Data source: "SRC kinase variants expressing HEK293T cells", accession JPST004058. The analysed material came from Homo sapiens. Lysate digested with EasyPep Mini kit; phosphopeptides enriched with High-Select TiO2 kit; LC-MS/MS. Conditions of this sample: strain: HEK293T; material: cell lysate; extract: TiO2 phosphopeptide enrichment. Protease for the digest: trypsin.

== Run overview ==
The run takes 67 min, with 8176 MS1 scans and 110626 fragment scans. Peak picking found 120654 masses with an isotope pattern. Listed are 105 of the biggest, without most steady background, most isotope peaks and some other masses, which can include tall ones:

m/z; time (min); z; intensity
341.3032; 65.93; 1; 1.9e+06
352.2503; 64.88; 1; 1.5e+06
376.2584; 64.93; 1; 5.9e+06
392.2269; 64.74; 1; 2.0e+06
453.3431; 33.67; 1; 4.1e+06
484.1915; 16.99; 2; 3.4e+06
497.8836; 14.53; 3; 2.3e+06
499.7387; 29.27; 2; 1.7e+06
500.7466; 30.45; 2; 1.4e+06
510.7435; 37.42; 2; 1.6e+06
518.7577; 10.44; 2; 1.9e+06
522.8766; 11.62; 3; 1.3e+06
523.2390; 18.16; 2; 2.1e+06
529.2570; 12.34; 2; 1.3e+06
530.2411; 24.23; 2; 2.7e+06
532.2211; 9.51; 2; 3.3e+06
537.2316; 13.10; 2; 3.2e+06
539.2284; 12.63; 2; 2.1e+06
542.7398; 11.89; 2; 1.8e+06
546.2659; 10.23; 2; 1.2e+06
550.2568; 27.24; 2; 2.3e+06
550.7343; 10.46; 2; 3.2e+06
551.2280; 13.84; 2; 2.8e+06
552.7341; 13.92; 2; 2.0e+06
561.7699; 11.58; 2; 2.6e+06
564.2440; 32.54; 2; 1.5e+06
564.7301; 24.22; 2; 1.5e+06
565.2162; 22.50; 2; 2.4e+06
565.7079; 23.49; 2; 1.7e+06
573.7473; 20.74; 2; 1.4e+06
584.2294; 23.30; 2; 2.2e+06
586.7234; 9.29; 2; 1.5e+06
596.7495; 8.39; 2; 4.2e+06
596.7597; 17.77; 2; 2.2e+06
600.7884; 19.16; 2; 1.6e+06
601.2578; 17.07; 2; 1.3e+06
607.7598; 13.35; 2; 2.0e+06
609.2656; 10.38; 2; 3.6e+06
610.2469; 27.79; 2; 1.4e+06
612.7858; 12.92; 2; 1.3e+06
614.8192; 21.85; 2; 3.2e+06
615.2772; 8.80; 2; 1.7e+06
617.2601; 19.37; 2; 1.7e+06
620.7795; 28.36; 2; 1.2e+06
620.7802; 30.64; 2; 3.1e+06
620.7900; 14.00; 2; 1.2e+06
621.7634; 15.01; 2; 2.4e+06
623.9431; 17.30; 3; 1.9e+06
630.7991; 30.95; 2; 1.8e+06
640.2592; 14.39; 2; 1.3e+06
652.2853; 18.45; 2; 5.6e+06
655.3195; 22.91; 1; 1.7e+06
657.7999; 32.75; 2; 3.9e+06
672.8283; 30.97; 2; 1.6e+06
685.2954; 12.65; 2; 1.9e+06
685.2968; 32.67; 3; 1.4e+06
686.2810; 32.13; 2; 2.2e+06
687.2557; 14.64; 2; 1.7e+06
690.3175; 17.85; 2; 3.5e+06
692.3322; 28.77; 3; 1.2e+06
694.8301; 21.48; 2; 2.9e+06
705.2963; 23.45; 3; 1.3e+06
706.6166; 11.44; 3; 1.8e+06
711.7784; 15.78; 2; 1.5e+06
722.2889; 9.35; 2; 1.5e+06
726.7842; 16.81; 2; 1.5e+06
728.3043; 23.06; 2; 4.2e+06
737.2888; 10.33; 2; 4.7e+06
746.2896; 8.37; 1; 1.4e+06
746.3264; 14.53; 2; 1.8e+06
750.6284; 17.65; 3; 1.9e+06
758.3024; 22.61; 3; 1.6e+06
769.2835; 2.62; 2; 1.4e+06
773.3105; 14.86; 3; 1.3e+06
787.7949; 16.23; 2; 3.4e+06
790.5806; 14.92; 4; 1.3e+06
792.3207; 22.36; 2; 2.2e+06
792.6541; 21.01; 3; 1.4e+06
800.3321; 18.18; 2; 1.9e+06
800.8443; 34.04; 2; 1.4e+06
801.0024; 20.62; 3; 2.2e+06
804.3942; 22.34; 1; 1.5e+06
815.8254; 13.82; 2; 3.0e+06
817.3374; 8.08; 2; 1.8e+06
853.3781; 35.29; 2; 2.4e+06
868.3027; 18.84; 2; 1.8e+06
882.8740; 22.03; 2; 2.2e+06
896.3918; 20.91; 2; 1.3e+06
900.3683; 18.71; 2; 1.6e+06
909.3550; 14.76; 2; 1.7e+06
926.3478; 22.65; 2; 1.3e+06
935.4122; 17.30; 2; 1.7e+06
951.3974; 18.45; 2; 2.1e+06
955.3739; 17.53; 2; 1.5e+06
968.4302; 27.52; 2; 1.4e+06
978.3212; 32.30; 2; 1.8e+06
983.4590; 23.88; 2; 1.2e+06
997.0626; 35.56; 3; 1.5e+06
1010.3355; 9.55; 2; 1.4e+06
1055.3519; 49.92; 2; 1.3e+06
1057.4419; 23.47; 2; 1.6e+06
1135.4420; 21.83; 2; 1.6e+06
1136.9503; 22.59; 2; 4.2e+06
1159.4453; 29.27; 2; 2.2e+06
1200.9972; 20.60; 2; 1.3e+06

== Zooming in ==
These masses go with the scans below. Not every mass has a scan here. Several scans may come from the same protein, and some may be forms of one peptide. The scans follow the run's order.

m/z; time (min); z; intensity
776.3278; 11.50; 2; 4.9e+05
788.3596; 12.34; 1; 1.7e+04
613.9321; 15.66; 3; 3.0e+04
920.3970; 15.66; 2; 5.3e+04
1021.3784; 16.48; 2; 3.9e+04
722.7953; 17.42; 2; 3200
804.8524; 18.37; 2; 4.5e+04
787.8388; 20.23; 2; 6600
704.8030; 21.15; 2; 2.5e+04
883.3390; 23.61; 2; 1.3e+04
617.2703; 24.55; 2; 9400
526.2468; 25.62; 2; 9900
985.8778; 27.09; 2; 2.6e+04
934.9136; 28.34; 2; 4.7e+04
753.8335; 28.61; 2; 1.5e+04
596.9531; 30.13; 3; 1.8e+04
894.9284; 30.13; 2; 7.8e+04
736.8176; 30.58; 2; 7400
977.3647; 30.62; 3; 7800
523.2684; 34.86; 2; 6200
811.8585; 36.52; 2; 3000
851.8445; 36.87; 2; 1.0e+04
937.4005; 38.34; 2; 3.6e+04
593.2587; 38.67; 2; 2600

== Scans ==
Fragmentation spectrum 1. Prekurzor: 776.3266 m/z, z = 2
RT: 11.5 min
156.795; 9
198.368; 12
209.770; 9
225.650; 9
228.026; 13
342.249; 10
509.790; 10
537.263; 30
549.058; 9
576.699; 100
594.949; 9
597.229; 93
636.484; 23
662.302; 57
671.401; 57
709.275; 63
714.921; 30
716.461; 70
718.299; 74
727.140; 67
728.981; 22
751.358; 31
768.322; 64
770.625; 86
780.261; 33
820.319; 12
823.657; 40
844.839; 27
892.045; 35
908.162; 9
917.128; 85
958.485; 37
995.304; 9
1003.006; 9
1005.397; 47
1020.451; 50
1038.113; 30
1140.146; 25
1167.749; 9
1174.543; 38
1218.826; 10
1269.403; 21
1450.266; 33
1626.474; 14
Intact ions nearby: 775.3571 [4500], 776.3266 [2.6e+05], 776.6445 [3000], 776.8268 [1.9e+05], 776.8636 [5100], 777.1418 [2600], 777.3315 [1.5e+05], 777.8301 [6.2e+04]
Suggested sequence: LC[+57.0215]C[+57.0215]LGGGC[+57.0215]GGGGGGGQK
Probability correct: 45%
Could also be: none of these - 55%
Matched peaks: 718.299 b7

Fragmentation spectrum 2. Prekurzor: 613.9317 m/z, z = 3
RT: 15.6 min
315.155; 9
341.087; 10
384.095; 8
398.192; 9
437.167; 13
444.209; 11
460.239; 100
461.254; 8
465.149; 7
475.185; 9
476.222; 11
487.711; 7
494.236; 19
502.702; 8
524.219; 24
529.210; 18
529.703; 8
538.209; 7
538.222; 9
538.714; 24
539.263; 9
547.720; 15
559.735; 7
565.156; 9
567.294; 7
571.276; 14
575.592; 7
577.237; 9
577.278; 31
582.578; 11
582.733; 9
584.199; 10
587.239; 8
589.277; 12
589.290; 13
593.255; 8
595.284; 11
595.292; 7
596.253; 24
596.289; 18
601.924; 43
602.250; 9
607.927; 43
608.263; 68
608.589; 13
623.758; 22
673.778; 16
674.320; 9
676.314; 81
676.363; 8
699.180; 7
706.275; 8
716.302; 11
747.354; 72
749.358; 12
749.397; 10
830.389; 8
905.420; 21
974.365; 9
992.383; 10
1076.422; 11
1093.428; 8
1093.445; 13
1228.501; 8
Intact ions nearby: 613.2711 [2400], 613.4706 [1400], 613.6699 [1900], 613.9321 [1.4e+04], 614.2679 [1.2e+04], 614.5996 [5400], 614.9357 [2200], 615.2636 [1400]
Suggested sequence: ELHNTPY[+79.9663]GTASEPSEK
Probability correct: 98%
Matched peaks: 341.087 int PY[+79.9663], 444.209 y9-H2O++, 460.239 y4, 476.222 b4-H2O, 494.236 b4, 538.222 b9-H2O++, 538.714 b9-NH3++, 571.276 y5-H2O, 577.278 b5-H2O, 582.733 b10++, 589.277 y5, 595.284 b5, 607.927 precursor-H2O+++, 608.263 precursor-NH3+++, 673.778 y12++, 674.320 b6-H2O, 676.314 y6, 747.354 y7, 830.389 y8-H2O, 905.420 y9, 974.365 b8-H2O, 992.383 b8, 1076.422 b9-NH3, 1093.428 b9

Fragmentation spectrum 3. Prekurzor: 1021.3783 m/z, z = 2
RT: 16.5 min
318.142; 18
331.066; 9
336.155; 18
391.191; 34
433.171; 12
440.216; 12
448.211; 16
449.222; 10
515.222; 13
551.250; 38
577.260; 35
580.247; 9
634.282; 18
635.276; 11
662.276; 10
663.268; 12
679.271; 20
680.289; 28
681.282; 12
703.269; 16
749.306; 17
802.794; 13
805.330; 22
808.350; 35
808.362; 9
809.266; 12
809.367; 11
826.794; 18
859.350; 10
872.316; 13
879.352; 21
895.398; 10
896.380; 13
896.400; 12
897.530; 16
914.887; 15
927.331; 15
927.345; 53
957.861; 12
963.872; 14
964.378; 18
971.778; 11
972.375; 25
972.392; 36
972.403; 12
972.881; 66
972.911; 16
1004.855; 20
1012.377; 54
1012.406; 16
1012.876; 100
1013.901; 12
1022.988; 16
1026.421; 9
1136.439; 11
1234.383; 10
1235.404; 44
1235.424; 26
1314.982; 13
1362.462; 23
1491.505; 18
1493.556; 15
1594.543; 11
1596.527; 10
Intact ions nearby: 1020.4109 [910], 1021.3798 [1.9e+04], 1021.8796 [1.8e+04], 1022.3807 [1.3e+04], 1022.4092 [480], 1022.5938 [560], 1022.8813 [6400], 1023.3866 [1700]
Suggested sequence: TSFSQEQSC[+57.0215]DS[+79.9663]AGEGSER
Probability correct: 98%
Matched peaks: 318.142 b3-H2O, 336.155 b3, 391.191 y3, 448.211 y4, 551.250 b5, 577.260 y5, 634.282 y6, 662.276 b6-H2O, 663.268 b6-NH3, 680.289 b6, 808.350 b7, 872.316 y8, 927.331 y16++, 972.392 precursor-H3PO4++, 1012.377 precursor-H2O++, 1012.876 precursor-NH3++, 1136.439 y11-H3PO4, 1234.383 y11, 1362.462 y12, 1491.505 y13, 1594.543 b14

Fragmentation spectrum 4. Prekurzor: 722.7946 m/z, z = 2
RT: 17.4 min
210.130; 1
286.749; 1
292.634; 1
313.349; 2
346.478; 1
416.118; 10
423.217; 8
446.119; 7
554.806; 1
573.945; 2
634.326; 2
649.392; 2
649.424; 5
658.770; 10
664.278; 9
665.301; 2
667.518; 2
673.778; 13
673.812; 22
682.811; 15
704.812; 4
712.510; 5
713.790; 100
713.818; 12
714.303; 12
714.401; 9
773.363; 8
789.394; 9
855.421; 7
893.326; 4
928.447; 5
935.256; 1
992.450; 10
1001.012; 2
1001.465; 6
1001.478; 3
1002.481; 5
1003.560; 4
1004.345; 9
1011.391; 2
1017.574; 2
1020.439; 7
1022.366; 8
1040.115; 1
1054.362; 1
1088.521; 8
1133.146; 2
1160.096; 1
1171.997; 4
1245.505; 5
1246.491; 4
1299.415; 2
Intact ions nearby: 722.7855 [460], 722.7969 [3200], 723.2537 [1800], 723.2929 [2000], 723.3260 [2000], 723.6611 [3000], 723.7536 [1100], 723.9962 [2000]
Suggested sequence: EAY[+79.9663]PDHTQFEK
Probability correct: 90%
Matched peaks: 416.118 a3, 423.217 y3, 634.326 y5-H2O, 673.812 precursor-H3PO4++, 713.790 precursor-H2O++, 789.394 y6, 1001.465 y8, 1004.345 b8-H2O, 1022.366 b8

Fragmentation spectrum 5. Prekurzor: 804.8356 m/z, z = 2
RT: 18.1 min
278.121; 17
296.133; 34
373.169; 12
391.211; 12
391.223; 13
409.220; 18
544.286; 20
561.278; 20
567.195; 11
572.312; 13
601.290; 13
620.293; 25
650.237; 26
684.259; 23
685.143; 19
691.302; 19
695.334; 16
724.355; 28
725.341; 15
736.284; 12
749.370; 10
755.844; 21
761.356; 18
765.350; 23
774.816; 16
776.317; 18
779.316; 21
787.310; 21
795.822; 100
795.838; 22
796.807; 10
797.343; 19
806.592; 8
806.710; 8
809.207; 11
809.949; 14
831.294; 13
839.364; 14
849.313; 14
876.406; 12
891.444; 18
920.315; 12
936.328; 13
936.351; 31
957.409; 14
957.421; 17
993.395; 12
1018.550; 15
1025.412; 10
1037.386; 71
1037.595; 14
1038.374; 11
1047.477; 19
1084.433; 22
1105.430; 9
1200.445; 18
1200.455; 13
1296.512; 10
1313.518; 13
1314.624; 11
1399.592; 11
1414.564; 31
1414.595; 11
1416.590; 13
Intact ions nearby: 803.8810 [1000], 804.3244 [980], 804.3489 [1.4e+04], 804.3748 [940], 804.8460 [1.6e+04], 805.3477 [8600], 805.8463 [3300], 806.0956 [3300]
Suggested sequence: GHTLYTSDY[+79.9663]TNEK
Probability correct: 98%
Matched peaks: 278.121 b3-H2O, 296.133 b3, 373.169 y3-NH3, 391.211 b4-H2O, 409.220 b4, 755.844 precursor-H3PO4++, 776.317 y12++, 795.822 precursor-H2O++, 831.294 y6-H2O, 849.313 y6, 936.328 y7, 1037.386 y8, 1200.445 y9, 1296.512 y10-NH3, 1313.518 y10, 1414.564 y11

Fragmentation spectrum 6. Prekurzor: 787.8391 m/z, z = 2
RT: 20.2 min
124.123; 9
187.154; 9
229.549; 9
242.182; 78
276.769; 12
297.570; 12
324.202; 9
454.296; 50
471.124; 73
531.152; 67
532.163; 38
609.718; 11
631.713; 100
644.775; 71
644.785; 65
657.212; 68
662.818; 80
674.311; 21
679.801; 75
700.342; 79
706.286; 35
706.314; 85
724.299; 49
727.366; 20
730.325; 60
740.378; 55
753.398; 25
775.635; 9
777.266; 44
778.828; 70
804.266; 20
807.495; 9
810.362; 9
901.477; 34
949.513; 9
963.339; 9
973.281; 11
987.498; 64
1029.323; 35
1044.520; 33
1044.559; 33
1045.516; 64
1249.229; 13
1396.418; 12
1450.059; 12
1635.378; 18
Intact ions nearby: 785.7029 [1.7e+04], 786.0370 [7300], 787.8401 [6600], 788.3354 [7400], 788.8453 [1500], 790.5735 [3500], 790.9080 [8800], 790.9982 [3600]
Suggested sequence: DTAY[+79.9663]GSFQNGHGIK
Probability correct: 90%
Matched peaks: 531.152 b4, 679.801 y12++, 730.325 y13++, 753.398 y7, 778.828 precursor-H2O++, 804.266 b7-H2O, 987.498 y9, 1044.520 y10

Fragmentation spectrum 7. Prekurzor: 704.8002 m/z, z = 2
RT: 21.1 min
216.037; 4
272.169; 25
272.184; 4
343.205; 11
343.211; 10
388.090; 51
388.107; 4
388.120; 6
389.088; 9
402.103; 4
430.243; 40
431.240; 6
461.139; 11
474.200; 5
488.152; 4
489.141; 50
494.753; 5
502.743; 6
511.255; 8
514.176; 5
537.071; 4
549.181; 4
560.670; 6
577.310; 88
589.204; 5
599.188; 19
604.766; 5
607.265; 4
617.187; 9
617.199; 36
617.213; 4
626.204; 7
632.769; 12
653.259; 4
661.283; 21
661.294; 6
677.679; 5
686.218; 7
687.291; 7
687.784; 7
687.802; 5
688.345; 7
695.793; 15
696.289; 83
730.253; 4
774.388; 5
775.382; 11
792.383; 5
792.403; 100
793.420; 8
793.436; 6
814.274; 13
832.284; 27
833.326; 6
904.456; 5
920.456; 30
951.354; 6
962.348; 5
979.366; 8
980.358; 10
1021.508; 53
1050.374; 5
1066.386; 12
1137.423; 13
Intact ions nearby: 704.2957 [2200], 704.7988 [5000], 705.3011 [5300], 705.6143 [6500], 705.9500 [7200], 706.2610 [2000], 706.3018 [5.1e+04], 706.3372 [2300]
Suggested sequence: SGY[+79.9663]TQSQFSAPR
Probability correct: 99%
Matched peaks: 272.169 y2, 343.211 y3, 388.090 b3, 430.243 y4, 489.141 b4, 502.743 y9-NH3++, 511.255 y9++, 577.310 y5, 589.204 a5, 599.188 b5-H2O, 617.199 b5, 632.769 y10++, 661.283 y11++, 686.218 b6-H2O, 688.345 y6-NH3, 695.793 precursor-H2O++, 696.289 precursor-NH3++, 774.388 y7-H2O, 775.382 y7-NH3, 792.403 y7, 814.274 b7-H2O, 832.284 b7, 920.456 y8, 962.348 b8-NH3, 979.366 b8, 1021.508 y9, 1066.386 b9, 1137.423 b10

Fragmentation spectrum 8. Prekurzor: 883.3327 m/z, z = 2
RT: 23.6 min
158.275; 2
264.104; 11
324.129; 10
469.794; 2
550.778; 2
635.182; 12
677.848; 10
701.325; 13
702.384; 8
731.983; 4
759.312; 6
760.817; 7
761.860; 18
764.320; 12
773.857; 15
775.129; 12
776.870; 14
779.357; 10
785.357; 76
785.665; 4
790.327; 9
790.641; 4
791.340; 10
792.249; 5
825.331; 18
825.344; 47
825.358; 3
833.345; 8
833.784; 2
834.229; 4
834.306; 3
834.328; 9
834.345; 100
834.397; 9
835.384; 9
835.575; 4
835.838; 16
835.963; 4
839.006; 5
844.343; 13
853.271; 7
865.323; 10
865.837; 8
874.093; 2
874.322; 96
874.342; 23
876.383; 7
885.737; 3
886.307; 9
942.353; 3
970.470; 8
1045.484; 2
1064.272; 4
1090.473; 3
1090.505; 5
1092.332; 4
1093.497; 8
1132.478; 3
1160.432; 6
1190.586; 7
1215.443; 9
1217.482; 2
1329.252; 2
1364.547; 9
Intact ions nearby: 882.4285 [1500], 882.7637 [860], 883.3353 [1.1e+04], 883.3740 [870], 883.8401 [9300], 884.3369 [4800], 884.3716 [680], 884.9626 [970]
Suggested sequence: EGHGSS[+79.9663]S[+79.9663]FDRELER
Probability correct: 40%
Could also be: EGHGS[+79.9663]SS[+79.9663]FDRELER - 35%; EGHGS[+79.9663]S[+79.9663]SFDRELER - 15%
Matched peaks under the best match: 324.129 b3, 635.182 b6, 702.384 y5, 834.345 precursor-H3PO4++, 874.322 precursor-H2O++, 1064.272 b9, 1364.547 b12-H3PO4

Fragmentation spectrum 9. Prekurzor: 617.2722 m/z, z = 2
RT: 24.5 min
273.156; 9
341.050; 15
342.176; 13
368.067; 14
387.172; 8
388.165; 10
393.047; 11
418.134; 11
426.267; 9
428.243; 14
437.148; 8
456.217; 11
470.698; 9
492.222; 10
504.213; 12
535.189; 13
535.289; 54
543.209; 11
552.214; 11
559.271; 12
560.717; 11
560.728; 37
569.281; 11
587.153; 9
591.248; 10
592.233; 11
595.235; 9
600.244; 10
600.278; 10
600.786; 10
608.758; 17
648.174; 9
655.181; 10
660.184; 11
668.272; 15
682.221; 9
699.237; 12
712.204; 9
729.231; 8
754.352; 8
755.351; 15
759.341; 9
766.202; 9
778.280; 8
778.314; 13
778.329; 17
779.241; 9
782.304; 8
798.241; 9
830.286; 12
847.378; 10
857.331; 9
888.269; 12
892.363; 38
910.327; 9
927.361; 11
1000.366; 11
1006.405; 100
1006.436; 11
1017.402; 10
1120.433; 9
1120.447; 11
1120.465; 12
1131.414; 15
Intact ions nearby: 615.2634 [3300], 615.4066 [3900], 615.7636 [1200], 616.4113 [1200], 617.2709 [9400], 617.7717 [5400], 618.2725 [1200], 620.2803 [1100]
Suggested sequence: LNNNY[+79.9663]LMSGK
Probability correct: 99%
Matched peaks: 273.156 y3-H2O, 342.176 b3, 456.217 b4, 535.289 y5, 552.214 y9-NH3++, 560.728 y9++, 608.758 precursor-NH3++, 682.221 b5-NH3, 778.314 y6, 892.363 y7, 1006.405 y8, 1120.447 y9

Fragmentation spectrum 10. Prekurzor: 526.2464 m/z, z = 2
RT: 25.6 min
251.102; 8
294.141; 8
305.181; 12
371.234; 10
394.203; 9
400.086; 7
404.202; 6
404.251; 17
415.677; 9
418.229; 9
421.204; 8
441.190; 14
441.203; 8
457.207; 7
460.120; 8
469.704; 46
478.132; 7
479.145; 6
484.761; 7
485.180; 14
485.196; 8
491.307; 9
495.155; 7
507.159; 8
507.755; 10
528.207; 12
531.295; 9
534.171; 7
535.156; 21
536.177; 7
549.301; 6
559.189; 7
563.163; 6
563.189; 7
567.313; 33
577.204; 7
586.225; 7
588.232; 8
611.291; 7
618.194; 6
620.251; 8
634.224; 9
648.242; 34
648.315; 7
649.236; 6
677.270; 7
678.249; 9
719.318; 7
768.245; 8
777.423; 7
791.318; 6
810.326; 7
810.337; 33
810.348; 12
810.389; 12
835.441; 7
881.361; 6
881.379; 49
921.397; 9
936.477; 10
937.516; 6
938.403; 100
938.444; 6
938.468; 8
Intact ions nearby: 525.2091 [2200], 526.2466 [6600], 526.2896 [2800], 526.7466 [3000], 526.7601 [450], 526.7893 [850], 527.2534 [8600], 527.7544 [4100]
Suggested sequence: LGAY[+79.9663]YVTGK
Probability correct: 99%
Matched peaks: 305.181 y3, 404.251 y4, 421.204 int YVTG, 441.190 y7++, 469.704 y8++, 485.180 b4, 535.156 int GAY[+79.9663]Y, 549.301 y5-H2O, 567.313 y5, 577.204 int AY[+79.9663]YV, 620.251 a5, 648.242 b5, 810.348 y6, 881.379 y7, 938.403 y8

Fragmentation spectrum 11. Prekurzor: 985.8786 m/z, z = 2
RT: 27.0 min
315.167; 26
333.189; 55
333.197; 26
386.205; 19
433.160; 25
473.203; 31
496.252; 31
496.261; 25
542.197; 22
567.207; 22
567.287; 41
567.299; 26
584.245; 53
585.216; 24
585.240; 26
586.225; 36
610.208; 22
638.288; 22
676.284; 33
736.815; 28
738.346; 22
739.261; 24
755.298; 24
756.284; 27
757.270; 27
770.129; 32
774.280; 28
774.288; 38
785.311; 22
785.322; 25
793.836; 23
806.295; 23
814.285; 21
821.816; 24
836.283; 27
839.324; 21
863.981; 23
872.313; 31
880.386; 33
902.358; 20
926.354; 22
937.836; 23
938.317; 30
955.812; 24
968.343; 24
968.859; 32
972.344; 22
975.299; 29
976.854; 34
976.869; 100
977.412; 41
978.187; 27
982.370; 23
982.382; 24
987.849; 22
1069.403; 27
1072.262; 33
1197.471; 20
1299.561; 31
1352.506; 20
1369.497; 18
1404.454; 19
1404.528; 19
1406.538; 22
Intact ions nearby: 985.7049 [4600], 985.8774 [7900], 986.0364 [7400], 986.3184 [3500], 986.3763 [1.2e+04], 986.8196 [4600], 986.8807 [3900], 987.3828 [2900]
Suggested sequence: QTGGEEGDGASGY[+79.9663]DAYWK
Probability correct: 90%
Matched peaks: 333.189 y2, 473.203 b5, 496.252 y3, 567.287 y4, 585.216 b6-NH3, 756.284 b8-H2O, 757.270 b8-NH3, 774.288 b8, 814.285 b9-NH3, 902.358 b10, 972.344 b11-NH3, 976.869 precursor-H2O++, 982.370 y7, 1069.403 y8, 1197.471 y10, 1352.506 y12-NH3, 1369.497 y12, 1404.454 b14

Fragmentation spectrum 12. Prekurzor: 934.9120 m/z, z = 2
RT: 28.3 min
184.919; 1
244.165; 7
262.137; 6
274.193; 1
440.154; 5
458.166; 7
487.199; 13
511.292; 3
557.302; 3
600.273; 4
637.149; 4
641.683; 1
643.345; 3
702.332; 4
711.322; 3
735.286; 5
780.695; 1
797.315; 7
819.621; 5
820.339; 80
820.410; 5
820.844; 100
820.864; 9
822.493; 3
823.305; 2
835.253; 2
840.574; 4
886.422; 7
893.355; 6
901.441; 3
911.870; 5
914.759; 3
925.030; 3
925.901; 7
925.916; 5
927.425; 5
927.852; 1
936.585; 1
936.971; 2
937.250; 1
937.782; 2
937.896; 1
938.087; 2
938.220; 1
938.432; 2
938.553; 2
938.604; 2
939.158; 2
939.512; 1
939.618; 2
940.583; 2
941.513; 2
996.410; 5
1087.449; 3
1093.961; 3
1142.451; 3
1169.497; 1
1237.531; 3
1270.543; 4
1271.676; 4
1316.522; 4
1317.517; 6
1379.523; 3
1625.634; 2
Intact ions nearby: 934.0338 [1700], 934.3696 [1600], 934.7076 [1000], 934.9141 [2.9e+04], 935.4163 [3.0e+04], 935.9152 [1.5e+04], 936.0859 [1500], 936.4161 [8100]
Suggested sequence: TKPPEGY[+79.9663]DTVTLY[+79.9663]PK
Probability correct: 90%
Matched peaks: 244.165 y2, 440.154 int TLY[+79.9663]-H2O, 458.166 int TLY[+79.9663], 487.199 y3, 600.273 y4, 820.339 y13++, 820.844 y13++ isotope, 901.441 y7, 925.901 precursor-H2O++, 1316.522 y10, 1317.517 y10 isotope, 1625.634 b13

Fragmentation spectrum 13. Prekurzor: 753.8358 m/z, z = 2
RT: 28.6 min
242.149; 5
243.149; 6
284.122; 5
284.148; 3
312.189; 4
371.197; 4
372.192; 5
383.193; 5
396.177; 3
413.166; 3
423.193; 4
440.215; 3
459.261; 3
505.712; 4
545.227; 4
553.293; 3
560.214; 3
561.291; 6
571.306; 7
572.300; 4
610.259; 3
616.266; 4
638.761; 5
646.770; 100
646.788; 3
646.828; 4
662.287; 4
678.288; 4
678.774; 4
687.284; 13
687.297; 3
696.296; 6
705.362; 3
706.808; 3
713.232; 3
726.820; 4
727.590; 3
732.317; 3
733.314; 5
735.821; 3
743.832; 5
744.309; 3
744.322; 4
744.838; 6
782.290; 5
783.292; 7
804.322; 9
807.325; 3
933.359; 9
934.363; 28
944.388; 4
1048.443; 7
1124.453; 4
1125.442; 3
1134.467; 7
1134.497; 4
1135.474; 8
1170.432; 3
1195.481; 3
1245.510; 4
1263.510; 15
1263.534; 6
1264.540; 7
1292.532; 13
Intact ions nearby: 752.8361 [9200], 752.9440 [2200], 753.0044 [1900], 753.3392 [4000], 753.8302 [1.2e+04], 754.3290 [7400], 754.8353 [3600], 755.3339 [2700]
Suggested sequence: TLPADVQNY[+79.9663]YSR
Probability correct: 45%
Could also be: TLPADVQNYY[+79.9663]SR - 40%; TLPADVQNYYS[+79.9663]R - 5%
Matched peaks under the best match: 312.189 b3, 383.193 int PADV, 646.770 y10++, 744.838 precursor-H2O++, 782.290 y5, 1124.453 y8, 1195.481 y9, 1245.510 b10, 1292.532 y10

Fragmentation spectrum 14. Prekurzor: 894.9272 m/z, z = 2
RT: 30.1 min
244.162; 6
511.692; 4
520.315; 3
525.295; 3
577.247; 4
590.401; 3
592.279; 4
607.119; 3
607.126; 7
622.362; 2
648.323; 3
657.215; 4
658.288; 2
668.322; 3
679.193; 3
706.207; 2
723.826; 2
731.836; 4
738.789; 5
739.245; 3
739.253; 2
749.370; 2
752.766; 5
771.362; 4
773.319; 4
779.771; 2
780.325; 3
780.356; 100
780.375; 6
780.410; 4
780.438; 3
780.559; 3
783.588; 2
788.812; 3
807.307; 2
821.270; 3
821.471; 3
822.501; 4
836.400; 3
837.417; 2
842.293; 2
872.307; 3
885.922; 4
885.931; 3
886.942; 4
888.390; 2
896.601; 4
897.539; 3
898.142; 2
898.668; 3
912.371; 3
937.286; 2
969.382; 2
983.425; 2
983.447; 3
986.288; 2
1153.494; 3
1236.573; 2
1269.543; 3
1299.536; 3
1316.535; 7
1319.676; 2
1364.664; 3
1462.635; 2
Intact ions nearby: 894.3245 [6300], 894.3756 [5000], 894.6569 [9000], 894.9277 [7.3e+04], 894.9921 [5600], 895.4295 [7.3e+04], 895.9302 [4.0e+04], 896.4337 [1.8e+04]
Against scan 12, the neutral mass is about 79.97 Da lighter. Shared peaks include that scan's y2. Moved by the same mass, divided by the ion's charge: scan 12's y4 to 520.315, y7 to 821.471, y10 to 1236.573, y13++ to 780.356.
Suggested sequence: TKPPEGY[+79.9663]DTVTLYPK
Probability correct: 85%
Could also be: none of these - 15%
Matched peaks: 244.162 y2, 520.315 y4, 731.836 y12++, 771.362 y13-H2O++, 780.356 y13++, 821.471 y7, 885.922 precursor-H2O++, 1236.573 y10, 1269.543 b11, 1462.635 y12

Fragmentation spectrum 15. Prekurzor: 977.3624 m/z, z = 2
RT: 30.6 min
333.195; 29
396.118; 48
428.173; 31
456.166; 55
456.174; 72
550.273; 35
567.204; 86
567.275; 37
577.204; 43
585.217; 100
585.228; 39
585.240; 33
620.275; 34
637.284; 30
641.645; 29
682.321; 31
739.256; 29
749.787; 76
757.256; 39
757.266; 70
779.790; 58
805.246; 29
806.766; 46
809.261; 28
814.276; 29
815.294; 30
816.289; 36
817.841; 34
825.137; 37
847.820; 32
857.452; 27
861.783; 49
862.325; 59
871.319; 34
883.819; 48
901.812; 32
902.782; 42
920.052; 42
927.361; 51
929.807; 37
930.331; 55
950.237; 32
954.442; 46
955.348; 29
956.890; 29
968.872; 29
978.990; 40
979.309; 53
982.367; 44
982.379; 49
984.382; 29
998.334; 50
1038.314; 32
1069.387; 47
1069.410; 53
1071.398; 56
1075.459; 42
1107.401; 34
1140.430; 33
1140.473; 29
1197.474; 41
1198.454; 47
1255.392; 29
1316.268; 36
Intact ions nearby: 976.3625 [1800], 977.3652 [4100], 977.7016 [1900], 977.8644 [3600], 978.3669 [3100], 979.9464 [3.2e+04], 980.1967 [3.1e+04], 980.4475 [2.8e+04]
Relative to scan 11, the neutral mass is about 17.03 Da lighter. Shared peaks include that scan's y2, y7, y8 and y10. Shifted by that mass: scan 11's b5 to 456.174, b8 to 757.266.
Suggested sequence: [-17.0265]-QTGGEEGDGASGY[+79.9663]DAYWK
Probability correct: 95%
Matched peaks: 333.195 y2, 456.174 b5, 550.273 y4-NH3, 567.204 b6-H2O, 585.217 b6, 682.321 y5, 739.256 b8-H2O, 749.787 y13++, 757.266 b8, 814.276 b9, 862.325 y16-H2O++, 871.319 y16++, 982.367 y7, 1069.410 y8, 1140.430 y9, 1197.474 y10, 1255.392 b13-NH3

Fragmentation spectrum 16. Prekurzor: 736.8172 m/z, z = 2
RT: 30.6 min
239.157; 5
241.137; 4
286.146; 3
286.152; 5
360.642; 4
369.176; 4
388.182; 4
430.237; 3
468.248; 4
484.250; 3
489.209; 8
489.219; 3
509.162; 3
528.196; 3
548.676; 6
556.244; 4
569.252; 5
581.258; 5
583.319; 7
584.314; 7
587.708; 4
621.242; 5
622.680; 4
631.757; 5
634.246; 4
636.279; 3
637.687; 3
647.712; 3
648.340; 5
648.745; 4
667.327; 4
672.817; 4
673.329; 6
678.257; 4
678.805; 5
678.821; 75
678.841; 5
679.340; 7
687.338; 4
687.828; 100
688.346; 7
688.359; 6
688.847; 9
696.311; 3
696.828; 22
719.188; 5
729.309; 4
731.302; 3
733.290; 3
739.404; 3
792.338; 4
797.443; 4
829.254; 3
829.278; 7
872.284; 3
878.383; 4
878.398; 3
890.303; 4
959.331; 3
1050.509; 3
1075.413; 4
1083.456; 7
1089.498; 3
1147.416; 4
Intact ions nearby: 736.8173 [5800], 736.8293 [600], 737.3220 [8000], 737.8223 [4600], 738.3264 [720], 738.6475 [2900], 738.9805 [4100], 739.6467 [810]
Suggested sequence: REPTVS[+79.9663]SFY[+79.9663]VK
Probability correct: 85%
Could also be: REPTVSS[+79.9663]FY[+79.9663]VK - 15%
Matched peaks under the best match: 286.152 b2, 484.250 b4, 489.209 y3, 583.319 b5, 636.279 y4, 687.828 precursor-H3PO4++, 733.290 b6-NH3, 792.338 y6-H3PO4, 890.303 y6, 1089.498 y9-H3PO4

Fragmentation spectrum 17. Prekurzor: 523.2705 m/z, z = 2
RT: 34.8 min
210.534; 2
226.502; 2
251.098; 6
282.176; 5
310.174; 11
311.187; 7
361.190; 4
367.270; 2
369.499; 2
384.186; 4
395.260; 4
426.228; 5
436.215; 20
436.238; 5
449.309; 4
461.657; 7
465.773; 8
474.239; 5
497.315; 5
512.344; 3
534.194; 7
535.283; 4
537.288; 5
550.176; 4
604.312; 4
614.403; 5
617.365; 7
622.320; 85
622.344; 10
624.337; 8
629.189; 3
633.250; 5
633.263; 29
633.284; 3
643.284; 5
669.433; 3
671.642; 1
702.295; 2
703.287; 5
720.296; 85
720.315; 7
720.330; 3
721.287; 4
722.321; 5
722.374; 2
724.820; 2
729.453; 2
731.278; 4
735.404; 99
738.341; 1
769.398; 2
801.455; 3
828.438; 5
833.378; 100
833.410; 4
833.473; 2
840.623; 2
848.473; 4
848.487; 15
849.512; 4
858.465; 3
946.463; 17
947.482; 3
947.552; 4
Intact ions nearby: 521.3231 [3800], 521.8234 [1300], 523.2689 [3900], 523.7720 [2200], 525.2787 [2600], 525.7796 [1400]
Suggested sequence: VLISVGS[+79.9663]YK
Probability correct: 99%
Matched peaks: 310.174 y2, 395.260 b4-H2O, 436.215 y4-H3PO4, 512.344 b5, 534.194 y4, 535.283 y5-H3PO4, 622.320 y6-H3PO4, 633.263 y5, 720.296 y6, 735.404 y7-H3PO4, 801.455 b8-H3PO4, 833.378 y7, 848.487 y8-H3PO4, 946.463 y8

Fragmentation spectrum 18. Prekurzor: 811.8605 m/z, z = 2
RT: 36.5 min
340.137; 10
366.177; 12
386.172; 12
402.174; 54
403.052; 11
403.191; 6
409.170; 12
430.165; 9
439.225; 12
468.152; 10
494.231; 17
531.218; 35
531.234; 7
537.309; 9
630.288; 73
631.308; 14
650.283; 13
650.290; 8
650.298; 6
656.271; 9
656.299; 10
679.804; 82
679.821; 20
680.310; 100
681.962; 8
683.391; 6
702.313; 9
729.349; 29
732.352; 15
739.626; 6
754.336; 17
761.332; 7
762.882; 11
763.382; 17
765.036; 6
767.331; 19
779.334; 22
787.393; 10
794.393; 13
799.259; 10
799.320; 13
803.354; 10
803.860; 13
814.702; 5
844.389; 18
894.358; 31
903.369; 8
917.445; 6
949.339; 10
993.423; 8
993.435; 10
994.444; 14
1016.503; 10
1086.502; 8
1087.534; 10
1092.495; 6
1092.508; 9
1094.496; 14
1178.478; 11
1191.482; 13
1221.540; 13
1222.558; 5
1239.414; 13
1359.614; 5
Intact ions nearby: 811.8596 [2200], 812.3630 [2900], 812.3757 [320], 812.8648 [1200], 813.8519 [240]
Suggested sequence: TYHEVVDEIY[+79.9663]FK
Probability correct: 99%
Matched peaks: 366.177 int HEV, 402.174 b3, 531.218 b4, 630.288 b5, 650.298 y4, 656.271 b10-H2O++, 679.804 y10++, 680.310 y10++ isotope, 729.349 b6, 761.332 y11++, 762.882 precursor-H3PO4++, 763.382 precursor-H3PO4++ isotope, 779.334 y5, 803.354 precursor-NH3++, 803.860 precursor-NH3++ isotope, 844.389 b7, 894.358 y6, 993.435 y7, 1086.502 b9, 1092.495 y8, 1221.540 y9

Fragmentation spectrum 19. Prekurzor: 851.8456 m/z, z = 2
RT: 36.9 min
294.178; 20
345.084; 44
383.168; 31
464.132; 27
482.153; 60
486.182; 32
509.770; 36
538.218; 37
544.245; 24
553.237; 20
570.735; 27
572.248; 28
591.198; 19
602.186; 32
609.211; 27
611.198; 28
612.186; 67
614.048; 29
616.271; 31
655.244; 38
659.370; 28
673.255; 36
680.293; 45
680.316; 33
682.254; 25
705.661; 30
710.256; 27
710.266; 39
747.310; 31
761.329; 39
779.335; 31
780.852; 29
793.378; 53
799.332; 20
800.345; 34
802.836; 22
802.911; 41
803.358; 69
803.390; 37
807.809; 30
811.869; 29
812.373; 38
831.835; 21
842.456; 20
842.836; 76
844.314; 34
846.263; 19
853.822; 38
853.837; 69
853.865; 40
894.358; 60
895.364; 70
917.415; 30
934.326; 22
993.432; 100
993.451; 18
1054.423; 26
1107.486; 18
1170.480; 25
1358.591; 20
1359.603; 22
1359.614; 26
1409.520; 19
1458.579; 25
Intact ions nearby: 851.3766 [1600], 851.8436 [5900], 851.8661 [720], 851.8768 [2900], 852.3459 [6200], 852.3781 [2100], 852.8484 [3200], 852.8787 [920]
Against scan 18, this peptide measures about 79.97 Da heavier. Recurring here: scan 18's y5, y6 and y7. Moved by the same mass: that scan's b3 to 482.153, b5 to 710.256.
Suggested sequence: TY[+79.9663]HEVVDEIY[+79.9663]FK
Probability correct: 95%
Matched peaks: 294.178 y2, 345.084 b2, 464.132 b3-H2O, 482.153 b3, 609.211 int Y[+79.9663]HEV, 682.254 a5, 710.256 b5, 761.329 y5-H2O, 779.335 y5, 842.836 precursor-H2O++, 894.358 y6, 993.432 y7, 1358.591 y10, 1359.603 y10 isotope, 1409.520 b10

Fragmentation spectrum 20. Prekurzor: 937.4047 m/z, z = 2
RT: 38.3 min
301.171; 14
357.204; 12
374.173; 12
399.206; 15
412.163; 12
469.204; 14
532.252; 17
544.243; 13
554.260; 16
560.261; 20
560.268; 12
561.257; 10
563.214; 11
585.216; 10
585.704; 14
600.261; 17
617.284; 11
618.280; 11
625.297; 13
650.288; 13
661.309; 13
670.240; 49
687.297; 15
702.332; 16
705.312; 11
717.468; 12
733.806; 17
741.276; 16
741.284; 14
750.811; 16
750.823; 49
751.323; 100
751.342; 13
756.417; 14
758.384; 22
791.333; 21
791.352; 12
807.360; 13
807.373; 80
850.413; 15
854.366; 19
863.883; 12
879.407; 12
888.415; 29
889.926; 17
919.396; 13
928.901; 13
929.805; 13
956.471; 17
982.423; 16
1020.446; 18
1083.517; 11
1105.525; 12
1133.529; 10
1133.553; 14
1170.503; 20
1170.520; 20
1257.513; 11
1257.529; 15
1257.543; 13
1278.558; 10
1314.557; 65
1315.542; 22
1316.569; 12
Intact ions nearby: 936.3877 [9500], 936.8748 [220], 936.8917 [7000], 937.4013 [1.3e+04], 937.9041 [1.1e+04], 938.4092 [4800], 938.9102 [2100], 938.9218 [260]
Suggested sequence: EMLWGSSTQLASDGS[+79.9663]PK
Probability correct: 90%
Could also be: EMLWGSSTQLAS[+79.9663]DGSPK - 5%
Matched peaks under the best match: 374.173 b3, 560.261 b4, 617.284 b5, 670.240 y6, 741.284 y7, 750.823 y14++, 758.384 y15-H3PO4++, 791.333 b7, 807.360 y15++, 854.366 y8, 863.883 y16-H2O++, 888.415 precursor-H3PO4++, 928.901 precursor-NH3++, 982.423 y9, 1020.446 b9, 1133.529 b10, 1170.503 y11, 1257.529 y12, 1314.557 y13

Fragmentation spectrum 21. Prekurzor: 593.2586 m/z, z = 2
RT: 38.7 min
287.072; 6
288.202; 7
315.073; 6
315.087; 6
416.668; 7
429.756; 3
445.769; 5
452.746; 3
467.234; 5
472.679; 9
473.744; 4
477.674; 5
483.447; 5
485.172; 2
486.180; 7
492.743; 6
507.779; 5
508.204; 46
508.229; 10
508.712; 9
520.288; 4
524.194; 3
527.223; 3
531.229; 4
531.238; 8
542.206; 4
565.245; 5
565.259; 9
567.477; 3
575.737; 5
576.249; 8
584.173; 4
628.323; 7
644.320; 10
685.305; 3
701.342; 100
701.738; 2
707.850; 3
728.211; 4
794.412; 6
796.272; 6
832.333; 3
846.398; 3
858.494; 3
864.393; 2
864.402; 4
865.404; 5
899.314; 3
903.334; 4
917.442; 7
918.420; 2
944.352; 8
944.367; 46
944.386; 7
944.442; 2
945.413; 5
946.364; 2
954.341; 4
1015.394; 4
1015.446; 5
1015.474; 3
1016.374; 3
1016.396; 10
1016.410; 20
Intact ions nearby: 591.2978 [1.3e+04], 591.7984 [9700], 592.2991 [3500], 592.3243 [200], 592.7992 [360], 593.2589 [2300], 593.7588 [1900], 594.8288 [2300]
Suggested sequence: GLAY[+79.9663]GLY[+79.9663]LR
Probability correct: 99%
Matched peaks: 288.202 y2, 315.073 int AY[+79.9663], 472.679 y6++, 485.172 b4, 508.204 y7++, 524.194 b5-H2O, 527.223 int GLY[+79.9663]L, 531.229 y3, 542.206 b5, 644.320 y4, 701.342 y5, 944.367 y6, 1015.394 y7

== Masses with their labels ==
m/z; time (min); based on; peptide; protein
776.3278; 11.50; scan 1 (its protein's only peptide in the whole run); LC[+57.0215]C[+57.0215]LGGGC[+57.0215]GGGGGGGQK (only a guess); SERTAD4-AS1, if the peptide is right (rests on one peptide)
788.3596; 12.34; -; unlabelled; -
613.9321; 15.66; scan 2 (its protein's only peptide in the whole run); ELHNTPY[+79.9663]GTASEPSEK; KCTD5 (rests on one peptide)
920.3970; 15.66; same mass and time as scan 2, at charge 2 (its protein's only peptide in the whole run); ELHNTPY[+79.9663]GTASEPSEK; KCTD5 (rests on one peptide)
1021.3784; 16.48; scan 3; TSFSQEQSC[+57.0215]DS[+79.9663]AGEGSER; ARHGAP12
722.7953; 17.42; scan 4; EAY[+79.9663]PDHTQFEK; THYN1
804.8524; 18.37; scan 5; GHTLYTSDY[+79.9663]TNEK; ARHGAP12
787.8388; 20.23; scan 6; DTAY[+79.9663]GSFQNGHGIK; DOCK11
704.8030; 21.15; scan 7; SGY[+79.9663]TQSQFSAPR; CAPRIN1
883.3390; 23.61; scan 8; EGHGSS[+79.9663]S[+79.9663]FDRELER (site uncertain); PRPF38B
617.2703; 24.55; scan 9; LNNNY[+79.9663]LMSGK; CENPC
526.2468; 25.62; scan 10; LGAY[+79.9663]YVTGK; COA7
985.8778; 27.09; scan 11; QTGGEEGDGASGY[+79.9663]DAYWK; ZNF330
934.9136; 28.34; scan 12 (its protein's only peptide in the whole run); TKPPEGY[+79.9663]DTVTLY[+79.9663]PK; PDLIM3 (rests on one peptide)
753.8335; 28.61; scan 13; TLPADVQNY[+79.9663]YSR (site uncertain); SCAF11
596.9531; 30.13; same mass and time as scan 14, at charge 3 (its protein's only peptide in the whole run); TKPPEGY[+79.9663]DTVTLYPK; PDLIM3 (rests on one peptide)
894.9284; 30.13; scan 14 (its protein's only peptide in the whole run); TKPPEGY[+79.9663]DTVTLYPK; PDLIM3 (rests on one peptide)
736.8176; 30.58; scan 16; REPTVS[+79.9663]SFY[+79.9663]VK (site uncertain); NOC4L
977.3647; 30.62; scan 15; [-17.0265]-QTGGEEGDGASGY[+79.9663]DAYWK; ZNF330
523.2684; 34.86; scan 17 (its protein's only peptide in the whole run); VLISVGS[+79.9663]YK; SMCR8 (rests on one peptide)
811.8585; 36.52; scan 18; TYHEVVDEIY[+79.9663]FK; PRPF38B
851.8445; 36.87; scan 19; TY[+79.9663]HEVVDEIY[+79.9663]FK; PRPF38B
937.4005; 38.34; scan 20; EMLWGSSTQLASDGS[+79.9663]PK (site uncertain); DOCK11
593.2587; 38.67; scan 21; GLAY[+79.9663]GLY[+79.9663]LR; PITHD1

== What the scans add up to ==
- Scans 3 and 5: 2 peptides of Rho GTPase-activating protein 12 (ARHGAP12, Q8IWW6). These scans cover residues 191-208 and 351-363 of its 846 residues.
- Scans 6 and 20: 2 peptides of Dedicator of cytokinesis protein 11 (DOCK11, Q5JSL3). These scans cover residues 426-442 and 1220-1233 of its 2073 residues.
- Scans 8, 18 and 19: 2 peptides of Pre-mRNA-splicing factor 38B (PRPF38B, Q5VTL8). These scans cover residues 81-92 and 284-297 of its 546 residues.